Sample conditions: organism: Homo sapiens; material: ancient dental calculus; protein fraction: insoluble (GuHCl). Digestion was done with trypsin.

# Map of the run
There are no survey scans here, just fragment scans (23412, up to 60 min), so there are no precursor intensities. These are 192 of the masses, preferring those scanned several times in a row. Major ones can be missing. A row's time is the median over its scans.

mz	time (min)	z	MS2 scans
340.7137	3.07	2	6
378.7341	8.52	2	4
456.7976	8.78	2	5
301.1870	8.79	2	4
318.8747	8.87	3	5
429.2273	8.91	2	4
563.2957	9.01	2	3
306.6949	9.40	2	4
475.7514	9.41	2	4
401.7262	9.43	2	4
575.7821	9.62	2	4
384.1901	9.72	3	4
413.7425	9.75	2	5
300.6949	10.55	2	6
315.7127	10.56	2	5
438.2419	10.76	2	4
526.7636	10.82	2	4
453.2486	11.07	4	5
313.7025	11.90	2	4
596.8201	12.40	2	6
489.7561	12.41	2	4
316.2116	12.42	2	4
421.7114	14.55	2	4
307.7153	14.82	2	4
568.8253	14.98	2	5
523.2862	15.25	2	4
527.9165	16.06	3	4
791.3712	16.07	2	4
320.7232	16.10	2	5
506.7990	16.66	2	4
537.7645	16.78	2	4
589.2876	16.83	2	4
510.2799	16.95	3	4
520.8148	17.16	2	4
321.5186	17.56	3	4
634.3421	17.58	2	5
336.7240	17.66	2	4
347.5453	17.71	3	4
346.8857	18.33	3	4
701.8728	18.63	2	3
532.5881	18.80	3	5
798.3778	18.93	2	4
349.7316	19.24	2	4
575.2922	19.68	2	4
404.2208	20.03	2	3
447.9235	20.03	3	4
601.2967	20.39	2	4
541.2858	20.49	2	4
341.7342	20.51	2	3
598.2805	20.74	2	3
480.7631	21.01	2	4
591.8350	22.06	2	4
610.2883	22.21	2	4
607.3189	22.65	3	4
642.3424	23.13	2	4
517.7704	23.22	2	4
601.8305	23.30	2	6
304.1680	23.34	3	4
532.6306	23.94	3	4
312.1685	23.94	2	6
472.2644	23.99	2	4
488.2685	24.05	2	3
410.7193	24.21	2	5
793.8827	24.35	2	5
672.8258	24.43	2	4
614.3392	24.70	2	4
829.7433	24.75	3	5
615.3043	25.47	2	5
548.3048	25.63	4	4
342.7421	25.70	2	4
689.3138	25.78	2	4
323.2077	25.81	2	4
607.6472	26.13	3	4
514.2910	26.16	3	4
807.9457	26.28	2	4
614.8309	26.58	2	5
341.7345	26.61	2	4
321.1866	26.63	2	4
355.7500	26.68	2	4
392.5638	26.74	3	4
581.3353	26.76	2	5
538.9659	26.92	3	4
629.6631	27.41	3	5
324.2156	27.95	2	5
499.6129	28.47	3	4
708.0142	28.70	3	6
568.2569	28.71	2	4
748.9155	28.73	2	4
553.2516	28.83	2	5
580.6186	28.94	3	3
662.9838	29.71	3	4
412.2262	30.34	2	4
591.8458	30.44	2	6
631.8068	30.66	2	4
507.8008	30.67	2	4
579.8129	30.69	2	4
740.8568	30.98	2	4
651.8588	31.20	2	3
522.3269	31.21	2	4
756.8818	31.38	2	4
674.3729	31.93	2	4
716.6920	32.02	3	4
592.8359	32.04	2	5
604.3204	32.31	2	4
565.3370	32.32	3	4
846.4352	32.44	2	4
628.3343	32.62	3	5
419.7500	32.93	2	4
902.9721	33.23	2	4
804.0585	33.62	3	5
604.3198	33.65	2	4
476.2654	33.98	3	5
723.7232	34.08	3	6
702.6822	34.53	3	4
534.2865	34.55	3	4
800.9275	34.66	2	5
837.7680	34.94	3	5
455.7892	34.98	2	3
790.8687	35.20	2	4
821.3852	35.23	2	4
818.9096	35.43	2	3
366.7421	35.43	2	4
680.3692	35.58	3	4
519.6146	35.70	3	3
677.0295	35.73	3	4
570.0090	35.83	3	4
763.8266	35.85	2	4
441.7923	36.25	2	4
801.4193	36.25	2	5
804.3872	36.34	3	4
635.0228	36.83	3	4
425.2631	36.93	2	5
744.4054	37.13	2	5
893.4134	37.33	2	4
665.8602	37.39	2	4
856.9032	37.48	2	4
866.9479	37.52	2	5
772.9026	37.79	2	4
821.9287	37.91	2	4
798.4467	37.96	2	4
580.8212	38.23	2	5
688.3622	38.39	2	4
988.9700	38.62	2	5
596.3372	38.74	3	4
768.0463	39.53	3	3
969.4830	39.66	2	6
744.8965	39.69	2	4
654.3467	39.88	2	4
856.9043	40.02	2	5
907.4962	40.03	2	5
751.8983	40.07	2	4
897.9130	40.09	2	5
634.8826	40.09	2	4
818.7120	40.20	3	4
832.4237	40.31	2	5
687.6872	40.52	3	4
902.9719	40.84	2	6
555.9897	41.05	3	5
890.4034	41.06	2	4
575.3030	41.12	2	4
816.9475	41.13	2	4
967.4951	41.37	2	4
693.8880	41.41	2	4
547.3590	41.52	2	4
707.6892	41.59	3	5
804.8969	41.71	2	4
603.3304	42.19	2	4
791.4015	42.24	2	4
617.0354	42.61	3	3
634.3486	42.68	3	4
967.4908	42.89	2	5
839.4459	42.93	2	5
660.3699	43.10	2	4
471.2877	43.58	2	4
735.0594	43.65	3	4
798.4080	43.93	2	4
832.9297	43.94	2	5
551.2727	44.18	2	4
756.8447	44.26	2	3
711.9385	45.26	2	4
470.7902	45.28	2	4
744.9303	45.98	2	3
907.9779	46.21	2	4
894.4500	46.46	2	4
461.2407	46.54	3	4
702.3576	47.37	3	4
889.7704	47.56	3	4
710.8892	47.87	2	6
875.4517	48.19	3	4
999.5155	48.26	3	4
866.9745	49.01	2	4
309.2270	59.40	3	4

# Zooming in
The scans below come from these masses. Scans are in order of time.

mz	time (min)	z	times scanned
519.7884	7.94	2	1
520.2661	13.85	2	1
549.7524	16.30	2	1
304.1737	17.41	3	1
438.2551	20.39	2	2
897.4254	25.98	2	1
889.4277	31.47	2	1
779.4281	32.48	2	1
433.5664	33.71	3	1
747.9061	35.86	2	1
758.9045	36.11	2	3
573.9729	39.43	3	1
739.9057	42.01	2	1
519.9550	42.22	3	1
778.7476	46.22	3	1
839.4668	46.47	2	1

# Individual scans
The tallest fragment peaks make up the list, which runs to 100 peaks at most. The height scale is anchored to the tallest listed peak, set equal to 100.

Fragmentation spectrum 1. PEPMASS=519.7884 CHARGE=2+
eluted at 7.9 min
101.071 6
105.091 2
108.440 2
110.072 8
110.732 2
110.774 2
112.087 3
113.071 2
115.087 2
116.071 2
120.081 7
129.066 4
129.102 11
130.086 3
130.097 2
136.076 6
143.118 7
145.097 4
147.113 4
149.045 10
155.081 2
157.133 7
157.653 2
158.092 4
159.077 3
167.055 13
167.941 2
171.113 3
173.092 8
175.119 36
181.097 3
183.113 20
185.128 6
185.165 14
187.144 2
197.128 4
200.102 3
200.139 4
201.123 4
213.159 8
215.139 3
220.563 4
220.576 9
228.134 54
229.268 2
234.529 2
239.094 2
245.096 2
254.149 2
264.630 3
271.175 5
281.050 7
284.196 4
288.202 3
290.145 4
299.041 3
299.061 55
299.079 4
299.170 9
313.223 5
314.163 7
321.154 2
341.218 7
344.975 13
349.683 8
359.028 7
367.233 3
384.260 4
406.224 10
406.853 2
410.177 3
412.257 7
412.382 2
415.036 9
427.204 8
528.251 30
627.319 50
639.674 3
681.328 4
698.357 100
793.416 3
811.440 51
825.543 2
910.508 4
Fragment matches: 175.119 = y1, 290.145 = y2, 427.204 = y3, 528.251 = y4, 627.319 = y5, 314.163 = y5 2+, 698.357 = y6, 349.683 = y6 2+, 811.440 = y7, 406.224 = y7 2+, 910.508 = y8, 129.066 = b2, 228.134 = b3, 341.218 = b4, 412.257 = b5, 158.092 = y1-NH3, 410.177 = y3-NH3, 681.328 = y6-NH3, 101.071 = a2, 200.139 = a3, 313.223 = a4, 384.260 = a5, 143.118 = int(AV-CO), 157.133 = int(LA-CO), 171.113 = int(AV), 183.113 = int(VT-H2O), 185.128 = int(LA), 185.165 = int(VL-CO), 201.123 = int(VT), 213.159 = int(VL), 284.196 = int(AVL), 110.072 = immonium H, 112.087 = immonium R-NH3
Interpretation: GAVLAVTHDR
Assignment confidence: toss-up, 50%
Not ruled out: GAVIAVTHDR (toss-up, 50%)

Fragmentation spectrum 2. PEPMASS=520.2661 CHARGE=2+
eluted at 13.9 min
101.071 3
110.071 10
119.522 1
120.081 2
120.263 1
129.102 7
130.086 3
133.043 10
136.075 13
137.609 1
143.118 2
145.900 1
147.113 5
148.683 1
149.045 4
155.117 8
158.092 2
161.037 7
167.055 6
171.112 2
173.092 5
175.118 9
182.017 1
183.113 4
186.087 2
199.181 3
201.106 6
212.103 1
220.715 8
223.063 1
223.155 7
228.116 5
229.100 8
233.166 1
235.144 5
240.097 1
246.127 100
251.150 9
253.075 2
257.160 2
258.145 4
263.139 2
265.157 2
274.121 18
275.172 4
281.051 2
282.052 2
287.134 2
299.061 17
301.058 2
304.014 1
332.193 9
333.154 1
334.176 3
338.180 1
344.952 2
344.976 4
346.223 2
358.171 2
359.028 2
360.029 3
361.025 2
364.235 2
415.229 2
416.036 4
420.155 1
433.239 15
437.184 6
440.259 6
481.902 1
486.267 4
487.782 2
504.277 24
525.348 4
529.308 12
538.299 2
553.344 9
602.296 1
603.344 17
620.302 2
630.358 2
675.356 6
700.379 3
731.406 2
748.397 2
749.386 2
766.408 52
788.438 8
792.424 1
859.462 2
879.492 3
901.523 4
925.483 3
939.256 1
Fragment matches: 147.113 = y1, 275.172 = y2, 332.193 = y3, 433.239 = y4, 504.277 = y5, 603.344 = y6, 766.408 = y7, 879.492 = y8, 274.121 = b2, 437.184 = b3, 129.102 = y1-H2O, 130.086 = y1-NH3, 257.160 = y2-H2O, 258.145 = y2-NH3, 415.229 = y4-H2O, 486.267 = y5-H2O, 748.397 = y7-H2O, 749.386 = y7-NH3, 133.043 = a1, 246.127 = a2, 143.118 = int(VA-CO), 158.092 = int(GQ-CO), 171.112 = int(VA), 173.092 = int(AT), 186.087 = int(GQ), 235.144 = int(YV-CO), 263.139 = int(YV), 287.134 = int(TGQ), 334.176 = int(YVA), 358.171 = int(ATGQ), 101.071 = immonium Q, 136.075 = immonium Y
Interpretation: C(cam)IYVATGQK
Assignment confidence: near certain, 99%

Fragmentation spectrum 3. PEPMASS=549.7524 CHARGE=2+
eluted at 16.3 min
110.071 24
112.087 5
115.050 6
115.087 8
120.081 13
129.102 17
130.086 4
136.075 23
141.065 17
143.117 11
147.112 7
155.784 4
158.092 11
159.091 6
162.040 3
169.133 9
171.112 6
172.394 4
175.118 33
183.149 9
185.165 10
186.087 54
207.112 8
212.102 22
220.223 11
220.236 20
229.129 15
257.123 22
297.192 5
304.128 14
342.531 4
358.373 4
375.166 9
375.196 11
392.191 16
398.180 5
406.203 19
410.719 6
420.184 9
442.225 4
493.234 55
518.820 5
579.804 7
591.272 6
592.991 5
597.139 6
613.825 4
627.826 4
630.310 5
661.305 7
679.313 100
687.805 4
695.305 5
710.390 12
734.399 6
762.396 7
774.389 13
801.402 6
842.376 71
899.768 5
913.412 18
Fragment matches: 175.118 = y1, 406.203 = y4, 493.234 = y5, 679.313 = y6, 842.376 = y7, 913.412 = y8, 115.050 = b2, 186.087 = b3, 257.123 = b4, 420.184 = b5, 661.305 = y6-H2O, 158.092 = a3, 229.129 = a4, 392.191 = a5, 112.087 = immonium R-NH3, 136.075 = immonium Y, 159.091 = immonium W
Interpretation: GGAAYWSGSSR
Assignment confidence: near certain, 99%

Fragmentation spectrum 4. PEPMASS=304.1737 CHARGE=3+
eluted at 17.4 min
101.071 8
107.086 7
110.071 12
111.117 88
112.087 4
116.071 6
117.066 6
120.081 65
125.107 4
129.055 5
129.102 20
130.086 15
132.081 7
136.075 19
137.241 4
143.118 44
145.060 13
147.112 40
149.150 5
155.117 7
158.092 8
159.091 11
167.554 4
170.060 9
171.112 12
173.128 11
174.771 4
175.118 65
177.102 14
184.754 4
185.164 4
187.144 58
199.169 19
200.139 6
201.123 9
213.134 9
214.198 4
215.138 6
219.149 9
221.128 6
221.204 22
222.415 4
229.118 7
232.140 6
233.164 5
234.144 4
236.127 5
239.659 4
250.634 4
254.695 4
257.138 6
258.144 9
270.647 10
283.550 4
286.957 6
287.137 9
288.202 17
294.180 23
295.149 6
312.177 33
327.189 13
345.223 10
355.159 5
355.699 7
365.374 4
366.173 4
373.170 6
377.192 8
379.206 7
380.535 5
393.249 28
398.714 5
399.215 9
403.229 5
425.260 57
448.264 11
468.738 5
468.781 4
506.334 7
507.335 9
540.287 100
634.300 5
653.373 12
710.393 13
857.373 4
Fragment matches: 175.118 = y1, 312.177 = y2, 425.260 = y3, 213.134 = y3 2+, 540.287 = y4, 270.647 = y4 2+, 653.373 = y5, 327.189 = y5 2+, 710.393 = y6, 355.699 = y6 2+, 399.215 = y7 2+, 201.123 = b2, 258.144 = b3, 158.092 = y1-NH3, 295.149 = y2-NH3, 173.128 = a2, 366.173 = int(DLH), 373.170 = int(SGLD), 110.071 = immonium H, 112.087 = immonium R-NH3
Interpretation: LSGLDLHR
Assignment confidence: very likely, 90%

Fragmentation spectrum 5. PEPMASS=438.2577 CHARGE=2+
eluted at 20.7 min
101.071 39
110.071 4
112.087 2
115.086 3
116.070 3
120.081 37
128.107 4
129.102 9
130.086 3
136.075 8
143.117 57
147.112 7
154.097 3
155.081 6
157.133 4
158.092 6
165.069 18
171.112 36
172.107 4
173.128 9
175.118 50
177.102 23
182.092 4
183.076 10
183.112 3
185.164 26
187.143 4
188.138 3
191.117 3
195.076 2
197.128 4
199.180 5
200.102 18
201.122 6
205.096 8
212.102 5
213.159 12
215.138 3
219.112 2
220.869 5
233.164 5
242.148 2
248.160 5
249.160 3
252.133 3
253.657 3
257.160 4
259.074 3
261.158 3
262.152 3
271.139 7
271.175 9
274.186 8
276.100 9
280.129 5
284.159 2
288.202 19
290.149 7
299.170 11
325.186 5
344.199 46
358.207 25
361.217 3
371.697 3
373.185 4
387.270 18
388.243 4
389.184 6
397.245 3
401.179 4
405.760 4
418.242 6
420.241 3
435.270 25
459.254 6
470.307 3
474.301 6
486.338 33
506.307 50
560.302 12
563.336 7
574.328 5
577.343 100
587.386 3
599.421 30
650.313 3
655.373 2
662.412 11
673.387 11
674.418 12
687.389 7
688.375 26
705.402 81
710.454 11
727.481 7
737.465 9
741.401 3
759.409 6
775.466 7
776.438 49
Fragment matches: 175.118 = y1, 288.202 = y2, 435.270 = y3, 506.307 = y4, 253.657 = y4 2+, 577.343 = y5, 705.402 = y6, 776.438 = y7, 171.112 = b2, 299.170 = b3, 158.092 = y1-NH3, 418.242 = y3-NH3, 688.375 = y6-NH3, 759.409 = y7-NH3, 143.117 = a2, 271.175 = a3, 172.107 = int(AQ-CO), 191.117 = int(AF-CO), 200.102 = int(AQ), 219.112 = int(AF), 233.164 = int(FL-CO), 261.158 = int(FL), 271.139 = int(AQA), 290.149 = int(AAF), 101.071 = immonium Q, 112.087 = immonium R-NH3, 120.081 = immonium F
Interpretation: VAQAAFLR
Assignment confidence: near certain, 99%

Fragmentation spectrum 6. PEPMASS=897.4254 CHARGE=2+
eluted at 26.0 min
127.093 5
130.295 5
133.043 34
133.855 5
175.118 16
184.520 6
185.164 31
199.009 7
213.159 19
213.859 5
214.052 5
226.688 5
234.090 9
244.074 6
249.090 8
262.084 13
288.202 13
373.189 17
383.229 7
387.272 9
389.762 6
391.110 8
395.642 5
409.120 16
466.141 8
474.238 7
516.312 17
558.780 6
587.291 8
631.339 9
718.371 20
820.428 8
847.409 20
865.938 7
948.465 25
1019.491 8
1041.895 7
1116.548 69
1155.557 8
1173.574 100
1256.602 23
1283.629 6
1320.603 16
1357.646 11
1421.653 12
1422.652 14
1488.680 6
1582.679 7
Fragment matches: 175.118 = y1, 288.202 = y2, 387.272 = y3, 516.312 = y4, 631.339 = y5, 718.371 = y6, 847.409 = y7, 948.465 = y8, 1019.491 = y9, 1116.548 = y10, 558.780 = y10 2+, 1173.574 = y11, 587.291 = y11 2+, 1320.603 = y12, 1421.653 = y13, 213.159 = b2, 373.189 = b3, 474.238 = b4, 1155.557 = y11-H2O, 1256.602 = y12-CH4SO, 185.164 = a2, 234.090 = int(C(cam)T-CO), 244.074 = int(C(cam)T-H2O), 249.090 = int(TM(ox)), 262.084 = int(C(cam)T), 391.110 = int(C(cam)TM(ox)-H2O), 409.120 = int(C(cam)TM(ox)), 466.141 = int(C(cam)TM(ox)G), 133.043 = immonium C(cam), 1422.652 = y13 13C
Interpretation: IVC(cam)TM(ox)GPATESDEVLR
Assignment confidence: near certain, 99%

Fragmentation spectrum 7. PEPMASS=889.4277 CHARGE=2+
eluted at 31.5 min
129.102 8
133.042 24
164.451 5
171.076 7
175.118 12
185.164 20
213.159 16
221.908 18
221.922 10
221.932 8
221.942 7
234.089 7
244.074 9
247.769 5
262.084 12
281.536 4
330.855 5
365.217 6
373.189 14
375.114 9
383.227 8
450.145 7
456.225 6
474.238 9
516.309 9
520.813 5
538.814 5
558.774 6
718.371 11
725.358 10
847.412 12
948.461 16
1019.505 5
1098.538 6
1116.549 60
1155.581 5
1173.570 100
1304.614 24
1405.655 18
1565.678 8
Against scan 6, this peptide measures about 16.00 Da lighter. Shared peaks include that scan's y4, y6, y7, y8, y9, y10, y10 2+ and y11. Shifted by that mass: that scan's y12 to 1304.614, y13 to 1405.655.
Fragment matches: 175.118 = y1, 516.309 = y4, 718.371 = y6, 847.412 = y7, 948.461 = y8, 1019.505 = y9, 1116.549 = y10, 558.774 = y10 2+, 1173.570 = y11, 1304.614 = y12, 1405.655 = y13, 1565.678 = y14, 213.159 = b2, 373.189 = b3, 474.238 = b4, 1098.538 = y10-H2O, 456.225 = b4-H2O, 185.164 = a2, 234.089 = int(C(cam)T-CO), 244.074 = int(C(cam)T-H2O), 262.084 = int(C(cam)T), 450.145 = int(C(cam)TMG), 133.042 = immonium C(cam)
Interpretation: IVC(cam)TMGPATESDEVLR
Assignment confidence: near certain, 99%

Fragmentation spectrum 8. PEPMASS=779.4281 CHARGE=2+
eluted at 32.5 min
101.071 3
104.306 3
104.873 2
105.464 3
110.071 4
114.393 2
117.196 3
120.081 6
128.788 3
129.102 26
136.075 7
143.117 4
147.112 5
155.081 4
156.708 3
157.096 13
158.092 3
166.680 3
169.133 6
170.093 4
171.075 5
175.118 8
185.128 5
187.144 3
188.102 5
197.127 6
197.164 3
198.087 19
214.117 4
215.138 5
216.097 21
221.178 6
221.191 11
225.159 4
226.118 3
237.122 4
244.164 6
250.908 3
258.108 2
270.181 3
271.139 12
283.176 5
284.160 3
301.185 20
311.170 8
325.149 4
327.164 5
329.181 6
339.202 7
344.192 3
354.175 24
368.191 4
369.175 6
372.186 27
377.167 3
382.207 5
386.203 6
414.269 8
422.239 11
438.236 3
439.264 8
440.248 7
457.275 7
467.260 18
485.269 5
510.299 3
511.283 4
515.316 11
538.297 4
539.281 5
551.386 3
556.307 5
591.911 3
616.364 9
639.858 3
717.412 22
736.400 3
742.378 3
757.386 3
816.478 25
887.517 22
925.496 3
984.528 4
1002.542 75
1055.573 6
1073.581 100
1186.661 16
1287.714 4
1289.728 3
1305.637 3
Fragment matches: 147.112 = y1, 244.164 = y2, 301.185 = y3, 414.269 = y4, 515.316 = y5, 616.364 = y6, 717.412 = y7, 816.478 = y8, 887.517 = y9, 1002.542 = y10, 1073.581 = y11, 1186.661 = y12, 1287.714 = y13, 157.096 = b2, 271.139 = b3, 372.186 = b4, 485.269 = b5, 556.307 = b6, 283.176 = y3-H2O, 284.160 = y3-NH3, 984.528 = y10-H2O, 1055.573 = y11-H2O, 354.175 = b4-H2O, 467.260 = b5-H2O, 538.297 = b6-H2O, 539.281 = b6-NH3, 129.102 = a2, 344.192 = a4, 457.275 = a5, 155.081 = int(GP), 185.128 = int(LA), 187.144 = int(TL-CO), 188.102 = int(NT-CO), 197.127 = int(TL-H2O), 198.087 = int(NT-H2O), 214.117 = int(VN), 215.138 = int(TL), 216.097 = int(NT), 258.108 = int(ADA), 311.170 = int(NTL-H2O), 329.181 = int(NTL)
Interpretation: GVNTLADAVTTTLGPK
Assignment confidence: near certain, 99%

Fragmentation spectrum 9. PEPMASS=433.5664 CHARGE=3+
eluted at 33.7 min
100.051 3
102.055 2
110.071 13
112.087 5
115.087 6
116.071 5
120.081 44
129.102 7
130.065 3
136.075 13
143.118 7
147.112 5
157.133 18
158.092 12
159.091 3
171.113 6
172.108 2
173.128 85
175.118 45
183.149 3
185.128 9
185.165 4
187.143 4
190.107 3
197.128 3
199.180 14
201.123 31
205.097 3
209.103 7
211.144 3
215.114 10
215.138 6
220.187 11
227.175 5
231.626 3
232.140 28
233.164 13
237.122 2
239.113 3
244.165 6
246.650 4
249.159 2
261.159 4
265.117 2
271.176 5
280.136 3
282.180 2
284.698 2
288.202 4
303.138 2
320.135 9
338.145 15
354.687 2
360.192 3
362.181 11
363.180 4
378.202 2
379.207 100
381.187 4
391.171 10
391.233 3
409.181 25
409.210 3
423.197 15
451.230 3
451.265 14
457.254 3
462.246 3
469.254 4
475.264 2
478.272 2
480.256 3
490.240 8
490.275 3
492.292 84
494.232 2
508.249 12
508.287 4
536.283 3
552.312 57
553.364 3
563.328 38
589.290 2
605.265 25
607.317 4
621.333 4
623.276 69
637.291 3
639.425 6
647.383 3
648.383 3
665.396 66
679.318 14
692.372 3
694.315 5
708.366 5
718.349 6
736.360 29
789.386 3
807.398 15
Fragment matches: 175.118 = y1, 232.140 = y2, 379.207 = y3, 190.107 = y3 2+, 492.292 = y4, 246.650 = y4 2+, 563.328 = y5, 338.145 = b3, 409.181 = b4, 205.097 = b4 2+, 508.249 = b5, 623.276 = b6, 736.360 = b7, 807.398 = b8, 158.092 = y1-NH3, 215.114 = y2-NH3, 362.181 = y3-NH3, 475.264 = y4-NH3, 320.135 = b3-H2O, 391.171 = b4-H2O, 490.240 = b5-H2O, 605.265 = b6-H2O, 303.138 = b6-H2O 2+, 718.349 = b7-H2O, 789.386 = b8-H2O, 102.055 = a1, 381.187 = a4, 480.256 = a5, 708.366 = a7, 143.118 = int(AV-CO), 157.133 = int(IA-CO), 171.113 = int(AV), 185.128 = int(IA), 209.103 = int(AH), 233.164 = int(LF-CO), 261.159 = int(LF), 423.197 = int(HAVD), 110.071 = immonium H, 112.087 = immonium R-NH3, 120.081 = immonium F
Interpretation: EAHAVDIALFGR
Assignment confidence: near certain, 99%

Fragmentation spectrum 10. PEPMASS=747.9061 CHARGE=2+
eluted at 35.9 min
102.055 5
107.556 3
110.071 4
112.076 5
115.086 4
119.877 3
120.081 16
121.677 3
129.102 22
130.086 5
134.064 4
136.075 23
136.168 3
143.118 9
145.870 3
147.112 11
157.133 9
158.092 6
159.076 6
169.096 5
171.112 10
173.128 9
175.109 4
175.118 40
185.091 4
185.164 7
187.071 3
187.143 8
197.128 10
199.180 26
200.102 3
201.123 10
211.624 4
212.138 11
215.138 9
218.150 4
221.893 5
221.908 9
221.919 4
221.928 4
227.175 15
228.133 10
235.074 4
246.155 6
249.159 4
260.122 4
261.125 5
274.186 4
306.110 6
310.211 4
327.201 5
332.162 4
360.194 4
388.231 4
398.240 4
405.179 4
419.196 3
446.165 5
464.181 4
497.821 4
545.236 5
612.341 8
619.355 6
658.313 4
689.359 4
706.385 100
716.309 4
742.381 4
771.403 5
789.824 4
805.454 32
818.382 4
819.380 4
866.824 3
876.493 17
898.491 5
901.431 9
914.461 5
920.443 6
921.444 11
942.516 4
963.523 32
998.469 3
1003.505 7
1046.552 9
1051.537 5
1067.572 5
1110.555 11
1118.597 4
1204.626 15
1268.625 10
Fragment matches: 175.118 = y1, 274.186 = y2, 706.385 = y6, 805.454 = y7, 876.493 = y8, 963.523 = y9, 1110.555 = y10, 1268.625 = y12, 227.175 = b2, 158.092 = y1-NH3, 689.359 = y6-NH3, 1046.552 = y10-CH4SO, 1204.626 = y12-CH4SO, 771.403 = b8-H2O, 199.180 = a2, 143.118 = int(LG-CO), 159.076 = int(GT), 171.112 = int(LG), 197.128 = int(VP), 235.074 = int(M(ox)S), 306.110 = int(GTM(ox)), 405.179 = int(M(ox)SAV), 419.196 = int(LGTM(ox)), 120.081 = immonium F
Interpretation: LLGTM(ox)SAVPTSFVR
Assignment confidence: near certain, 99%

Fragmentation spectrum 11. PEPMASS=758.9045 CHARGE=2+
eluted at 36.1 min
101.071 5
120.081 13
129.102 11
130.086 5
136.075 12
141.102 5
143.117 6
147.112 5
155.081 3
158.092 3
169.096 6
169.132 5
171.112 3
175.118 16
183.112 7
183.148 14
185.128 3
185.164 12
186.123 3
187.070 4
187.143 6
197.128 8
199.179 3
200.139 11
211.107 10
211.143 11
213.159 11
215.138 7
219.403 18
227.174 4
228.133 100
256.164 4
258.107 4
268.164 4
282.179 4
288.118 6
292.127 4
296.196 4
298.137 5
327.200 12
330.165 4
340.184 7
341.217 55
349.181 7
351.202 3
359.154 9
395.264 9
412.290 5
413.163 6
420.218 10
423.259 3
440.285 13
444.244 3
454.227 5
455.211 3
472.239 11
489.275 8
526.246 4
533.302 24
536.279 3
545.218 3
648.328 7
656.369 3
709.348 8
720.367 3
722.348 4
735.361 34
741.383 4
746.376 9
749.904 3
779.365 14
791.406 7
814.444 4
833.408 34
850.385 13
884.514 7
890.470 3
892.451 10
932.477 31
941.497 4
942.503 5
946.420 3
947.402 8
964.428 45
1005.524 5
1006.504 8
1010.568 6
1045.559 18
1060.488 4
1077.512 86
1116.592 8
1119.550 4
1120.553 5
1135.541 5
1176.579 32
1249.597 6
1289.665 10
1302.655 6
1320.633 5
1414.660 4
Fragment matches: 175.118 = y1, 489.275 = y4, 746.376 = y7, 833.408 = y8, 932.477 = y9, 1045.559 = y10, 1116.592 = y11, 1302.655 = y13, 215.138 = b2, 330.165 = b3, 472.239 = b5, 158.092 = y1-NH3, 197.128 = b2-H2O, 454.227 = b5-H2O, 187.143 = a2, 444.244 = a5
Interpretation: ITDAALVSAADLSNR
Assignment confidence: near certain, 99%

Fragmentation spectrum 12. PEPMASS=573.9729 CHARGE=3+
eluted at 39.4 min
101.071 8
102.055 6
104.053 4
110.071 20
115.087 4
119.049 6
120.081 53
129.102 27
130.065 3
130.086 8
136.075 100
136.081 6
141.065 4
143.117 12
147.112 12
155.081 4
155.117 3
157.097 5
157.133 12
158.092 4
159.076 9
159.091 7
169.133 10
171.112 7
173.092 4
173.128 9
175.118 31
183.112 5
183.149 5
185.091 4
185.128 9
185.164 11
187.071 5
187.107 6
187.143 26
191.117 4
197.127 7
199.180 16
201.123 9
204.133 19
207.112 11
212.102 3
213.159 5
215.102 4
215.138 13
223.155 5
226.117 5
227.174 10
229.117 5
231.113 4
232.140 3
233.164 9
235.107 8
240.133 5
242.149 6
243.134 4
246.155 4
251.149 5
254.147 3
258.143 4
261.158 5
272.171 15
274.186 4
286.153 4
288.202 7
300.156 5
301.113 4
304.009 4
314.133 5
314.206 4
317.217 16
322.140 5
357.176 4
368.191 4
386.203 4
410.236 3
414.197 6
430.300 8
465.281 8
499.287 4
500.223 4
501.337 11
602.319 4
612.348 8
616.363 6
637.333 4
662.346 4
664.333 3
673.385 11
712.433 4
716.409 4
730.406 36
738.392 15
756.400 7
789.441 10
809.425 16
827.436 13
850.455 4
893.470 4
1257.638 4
Fragment matches: no ion series assigned
Interpretation: no peptide assigned

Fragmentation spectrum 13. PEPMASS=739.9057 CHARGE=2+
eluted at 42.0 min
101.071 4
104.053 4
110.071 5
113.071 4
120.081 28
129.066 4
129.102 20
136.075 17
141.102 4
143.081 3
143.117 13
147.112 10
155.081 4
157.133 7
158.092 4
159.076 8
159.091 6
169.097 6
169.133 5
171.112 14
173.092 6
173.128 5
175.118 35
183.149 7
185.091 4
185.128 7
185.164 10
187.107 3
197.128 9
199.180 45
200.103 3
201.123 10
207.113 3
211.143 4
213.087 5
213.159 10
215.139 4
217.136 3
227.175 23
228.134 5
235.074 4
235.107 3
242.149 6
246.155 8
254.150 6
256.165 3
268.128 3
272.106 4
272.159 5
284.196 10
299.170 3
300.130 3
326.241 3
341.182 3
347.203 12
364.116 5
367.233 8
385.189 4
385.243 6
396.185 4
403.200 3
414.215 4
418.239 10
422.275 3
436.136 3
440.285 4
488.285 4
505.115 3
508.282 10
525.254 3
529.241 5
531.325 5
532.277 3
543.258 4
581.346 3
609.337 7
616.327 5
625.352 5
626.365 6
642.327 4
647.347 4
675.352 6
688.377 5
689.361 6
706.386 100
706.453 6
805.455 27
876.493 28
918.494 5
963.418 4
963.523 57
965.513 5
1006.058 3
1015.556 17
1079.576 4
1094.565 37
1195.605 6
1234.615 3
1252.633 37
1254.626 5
Compared with scan 10, the neutral mass is about 16.00 Da lighter. Recurring here: scan 10's b2, y1, y6, y7, y8 and y9. Moved by the same mass: that scan's y10 to 1094.565, y12 to 1252.633.
Fragment matches: 175.118 = y1, 508.282 = y4, 609.337 = y5, 706.386 = y6, 805.455 = y7, 876.493 = y8, 963.523 = y9, 1094.565 = y10, 1195.605 = y11, 1252.633 = y12, 227.175 = b2, 284.196 = b3, 385.243 = b4, 158.092 = y1-NH3, 688.377 = y6-H2O, 689.361 = y6-NH3, 1234.615 = y12-H2O, 367.233 = b4-H2O, 199.180 = a2, 143.117 = int(LG-CO), 159.076 = int(GT), 169.133 = int(VP-CO), 171.112 = int(LG), 197.128 = int(VP), 207.113 = int(SF-CO), 235.107 = int(SF), 254.150 = int(LGT-H2O), 272.159 = int(LGT), 403.200 = int(LGTM), 532.277 = int(PTSFV), 104.053 = immonium M, 120.081 = immonium F
Interpretation: LLGTMSAVPTSFVR
Assignment confidence: near certain, 99%

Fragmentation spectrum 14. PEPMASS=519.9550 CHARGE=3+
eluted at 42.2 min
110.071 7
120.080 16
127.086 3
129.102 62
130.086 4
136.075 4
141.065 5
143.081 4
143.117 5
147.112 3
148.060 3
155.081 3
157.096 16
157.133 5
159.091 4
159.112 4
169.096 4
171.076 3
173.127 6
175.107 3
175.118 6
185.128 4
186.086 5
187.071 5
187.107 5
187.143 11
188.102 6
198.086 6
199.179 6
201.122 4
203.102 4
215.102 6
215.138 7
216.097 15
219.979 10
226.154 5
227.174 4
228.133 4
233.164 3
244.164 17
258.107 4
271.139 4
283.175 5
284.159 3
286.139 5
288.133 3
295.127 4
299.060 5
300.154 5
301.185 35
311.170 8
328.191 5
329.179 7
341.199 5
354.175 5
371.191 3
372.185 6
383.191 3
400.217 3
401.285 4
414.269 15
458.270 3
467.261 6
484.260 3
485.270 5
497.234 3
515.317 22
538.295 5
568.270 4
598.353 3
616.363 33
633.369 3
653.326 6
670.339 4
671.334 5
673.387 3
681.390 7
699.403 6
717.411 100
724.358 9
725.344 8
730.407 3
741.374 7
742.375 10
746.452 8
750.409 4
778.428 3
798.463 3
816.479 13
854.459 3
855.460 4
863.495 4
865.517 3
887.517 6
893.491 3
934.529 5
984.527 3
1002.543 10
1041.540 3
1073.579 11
The same neutral mass as scan 8, in a different charge state, but 10 min later. Recurring here: scan 8's y4, y5, y6, y7, y8, y9, y10 and y11.
Fragment matches: 147.112 = y1, 244.164 = y2, 301.185 = y3, 414.269 = y4, 515.317 = y5, 616.363 = y6, 717.411 = y7, 816.479 = y8, 887.517 = y9, 1002.543 = y10, 1073.579 = y11, 157.096 = b2, 271.139 = b3, 372.185 = b4, 485.270 = b5, 671.334 = b7, 742.375 = b8, 130.086 = y1-NH3, 226.154 = y2-H2O, 283.175 = y3-H2O, 284.159 = y3-NH3, 598.353 = y6-H2O, 699.403 = y7-H2O, 798.463 = y8-H2O, 984.527 = y10-H2O, 354.175 = b4-H2O, 467.261 = b5-H2O, 538.295 = b6-H2O, 653.326 = b7-H2O, 724.358 = b8-H2O, 725.344 = b8-NH3, 129.102 = a2, 127.086 = int(GP-CO), 155.081 = int(GP), 157.133 = int(LA-CO), 173.127 = int(VT-CO), 175.107 = int(TT-CO), 185.128 = int(LA), 187.071 = int(AD), 187.143 = int(TL-CO), 188.102 = int(NT-CO), 198.086 = int(NT-H2O), 201.122 = int(VT), 203.102 = int(TT), 215.138 = int(TL), 216.097 = int(NT), 258.107 = int(ADA), 286.139 = int(DAV), 300.154 = int(LAD), 311.170 = int(NTL-H2O), 329.179 = int(NTL), 371.191 = int(LADA), 400.217 = int(NTLA)
Interpretation: GVNTLADAVTTTLGPK
Assignment confidence: near certain, 99%

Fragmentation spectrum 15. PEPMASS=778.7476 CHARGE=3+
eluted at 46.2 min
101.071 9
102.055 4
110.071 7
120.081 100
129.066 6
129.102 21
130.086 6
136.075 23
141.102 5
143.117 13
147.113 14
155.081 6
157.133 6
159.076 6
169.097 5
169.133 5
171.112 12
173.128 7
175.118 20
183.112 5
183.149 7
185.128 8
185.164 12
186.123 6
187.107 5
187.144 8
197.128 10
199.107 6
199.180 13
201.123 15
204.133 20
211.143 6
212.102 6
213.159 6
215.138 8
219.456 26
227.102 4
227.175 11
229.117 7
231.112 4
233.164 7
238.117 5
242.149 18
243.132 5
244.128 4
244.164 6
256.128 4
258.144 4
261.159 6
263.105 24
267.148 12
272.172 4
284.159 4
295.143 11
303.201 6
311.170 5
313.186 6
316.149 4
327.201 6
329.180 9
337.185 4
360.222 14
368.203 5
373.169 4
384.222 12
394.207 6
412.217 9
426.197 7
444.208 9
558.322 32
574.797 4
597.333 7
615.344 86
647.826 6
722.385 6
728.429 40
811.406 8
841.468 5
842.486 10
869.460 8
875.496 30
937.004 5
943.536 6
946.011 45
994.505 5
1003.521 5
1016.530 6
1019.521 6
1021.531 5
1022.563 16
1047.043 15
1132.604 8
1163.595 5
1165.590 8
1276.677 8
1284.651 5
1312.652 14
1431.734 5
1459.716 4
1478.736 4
Fragment matches: 147.113 = y1, 204.133 = y2, 303.201 = y3, 360.222 = y4, 558.322 = y6, 615.344 = y7, 728.429 = y8, 875.496 = y9, 1022.563 = y10, 946.011 = y18 2+, 1003.521 = y19 2+, 1047.043 = y20 2+, 129.066 = b2, 242.149 = b3, 329.180 = b4, 444.208 = b5, 811.406 = b8, 1021.531 = b10, 1165.590 = b12, 1312.652 = b13, 1459.716 = b14, 129.102 = y1-H2O, 130.086 = y1-NH3, 186.123 = y2-H2O, 187.107 = y2-NH3, 597.333 = y7-H2O, 937.004 = y18-H2O 2+, 994.505 = y19-H2O 2+, 311.170 = b4-H2O, 426.197 = b5-H2O, 647.826 = b13-H2O 2+, 101.071 = a2, 1431.734 = a14, 143.117 = int(GL-CO), 155.081 = int(GP), 159.076 = int(TG), 171.112 = int(GL), 173.128 = int(LS-CO), 183.112 = int(LS-H2O), 183.149 = int(PL-CO), 199.107 = int(PT), 201.123 = int(LS), 211.143 = int(PL), 212.102 = int(PN), 233.164 = int(FL-CO), 238.117 = int(GPT-H2O), 256.128 = int(GPT), 258.144 = int(GLS), 261.159 = int(FL), 267.148 = int(FF-CO), 295.143 = int(FF), 316.149 = int(LSD), 368.203 = int(PNR), 373.169 = int(GLSD), 412.217 = int(PTGVG), 120.081 = immonium F
Interpretation: AGLSDPNRPLGSFFFLGPTGVGK
Assignment confidence: toss-up, 50%
Not ruled out: AGLSDPNRPIGSFFFLGPTGVGK (toss-up, 50%)

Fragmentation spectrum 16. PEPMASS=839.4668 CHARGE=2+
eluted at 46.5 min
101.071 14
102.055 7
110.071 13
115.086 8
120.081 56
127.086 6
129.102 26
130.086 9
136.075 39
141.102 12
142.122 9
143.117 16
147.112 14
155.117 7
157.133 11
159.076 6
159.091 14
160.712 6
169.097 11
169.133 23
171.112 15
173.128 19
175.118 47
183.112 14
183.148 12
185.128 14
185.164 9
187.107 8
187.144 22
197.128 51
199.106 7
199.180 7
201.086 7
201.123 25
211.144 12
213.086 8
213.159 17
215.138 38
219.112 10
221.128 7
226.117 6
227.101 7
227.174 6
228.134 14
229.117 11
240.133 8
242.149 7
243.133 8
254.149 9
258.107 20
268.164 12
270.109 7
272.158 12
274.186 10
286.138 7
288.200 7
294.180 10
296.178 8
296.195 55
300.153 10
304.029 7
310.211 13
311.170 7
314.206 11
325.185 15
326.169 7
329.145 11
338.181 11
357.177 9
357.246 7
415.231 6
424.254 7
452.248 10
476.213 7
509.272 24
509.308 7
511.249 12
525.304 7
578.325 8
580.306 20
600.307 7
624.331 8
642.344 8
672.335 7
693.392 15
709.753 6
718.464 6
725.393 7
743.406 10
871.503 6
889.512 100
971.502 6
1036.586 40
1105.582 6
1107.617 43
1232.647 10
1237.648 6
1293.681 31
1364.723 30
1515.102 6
Fragment matches: 147.112 = y1, 294.180 = y2, 452.248 = y4, 509.272 = y5, 580.306 = y6, 693.392 = y7, 889.512 = y9, 1036.586 = y10, 1107.617 = y11, 1293.681 = y13, 1364.723 = y14, 215.138 = b2, 314.206 = b3, 642.344 = b7, 129.102 = y1-H2O, 130.086 = y1-NH3, 871.503 = y9-H2O, 197.128 = b2-H2O, 296.195 = b3-H2O, 424.254 = b5-H2O, 624.331 = b7-H2O, 187.144 = a2, 143.117 = int(VA-CO), 157.133 = int(LA-CO), 159.076 = int(SA), 171.112 = int(VA), 173.128 = int(TV-CO), 183.112 = int(TV-H2O), 185.128 = int(LA), 185.164 = int(VL-CO), 201.086 = int(EA), 201.123 = int(TV), 213.159 = int(VL), 219.112 = int(AF), 228.134 = int(VAG), 242.149 = int(LAG), 254.149 = int(TVA-H2O), 258.107 = int(AGE), 272.158 = int(TVA), 310.211 = int(PVL), 329.145 = int(AGEA), 357.177 = int(VAGE), 415.231 = int(AFPV), 525.304 = int(PVLAGS), 102.055 = immonium E, 120.081 = immonium F
Interpretation: LTVAGEAFPVLAGSAFK
Assignment confidence: near certain, 99%

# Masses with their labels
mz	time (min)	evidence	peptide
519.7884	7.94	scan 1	GAVLAVTHDR (I or L uncertain)
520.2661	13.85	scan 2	C(cam)IYVATGQK
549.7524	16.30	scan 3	GGAAYWSGSSR
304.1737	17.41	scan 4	LSGLDLHR
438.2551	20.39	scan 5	VAQAAFLR
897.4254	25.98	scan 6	IVC(cam)TM(ox)GPATESDEVLR
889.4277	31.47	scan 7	IVC(cam)TMGPATESDEVLR
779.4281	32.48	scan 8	GVNTLADAVTTTLGPK
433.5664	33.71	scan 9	EAHAVDIALFGR
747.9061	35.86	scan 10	LLGTM(ox)SAVPTSFVR
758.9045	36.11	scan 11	ITDAALVSAADLSNR
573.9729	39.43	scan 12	unknown
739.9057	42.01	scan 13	LLGTMSAVPTSFVR
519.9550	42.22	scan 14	GVNTLADAVTTTLGPK
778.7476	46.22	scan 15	AGLSDPNRPLGSFFFLGPTGVGK (I or L uncertain)
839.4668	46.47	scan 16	LTVAGEAFPVLAGSAFK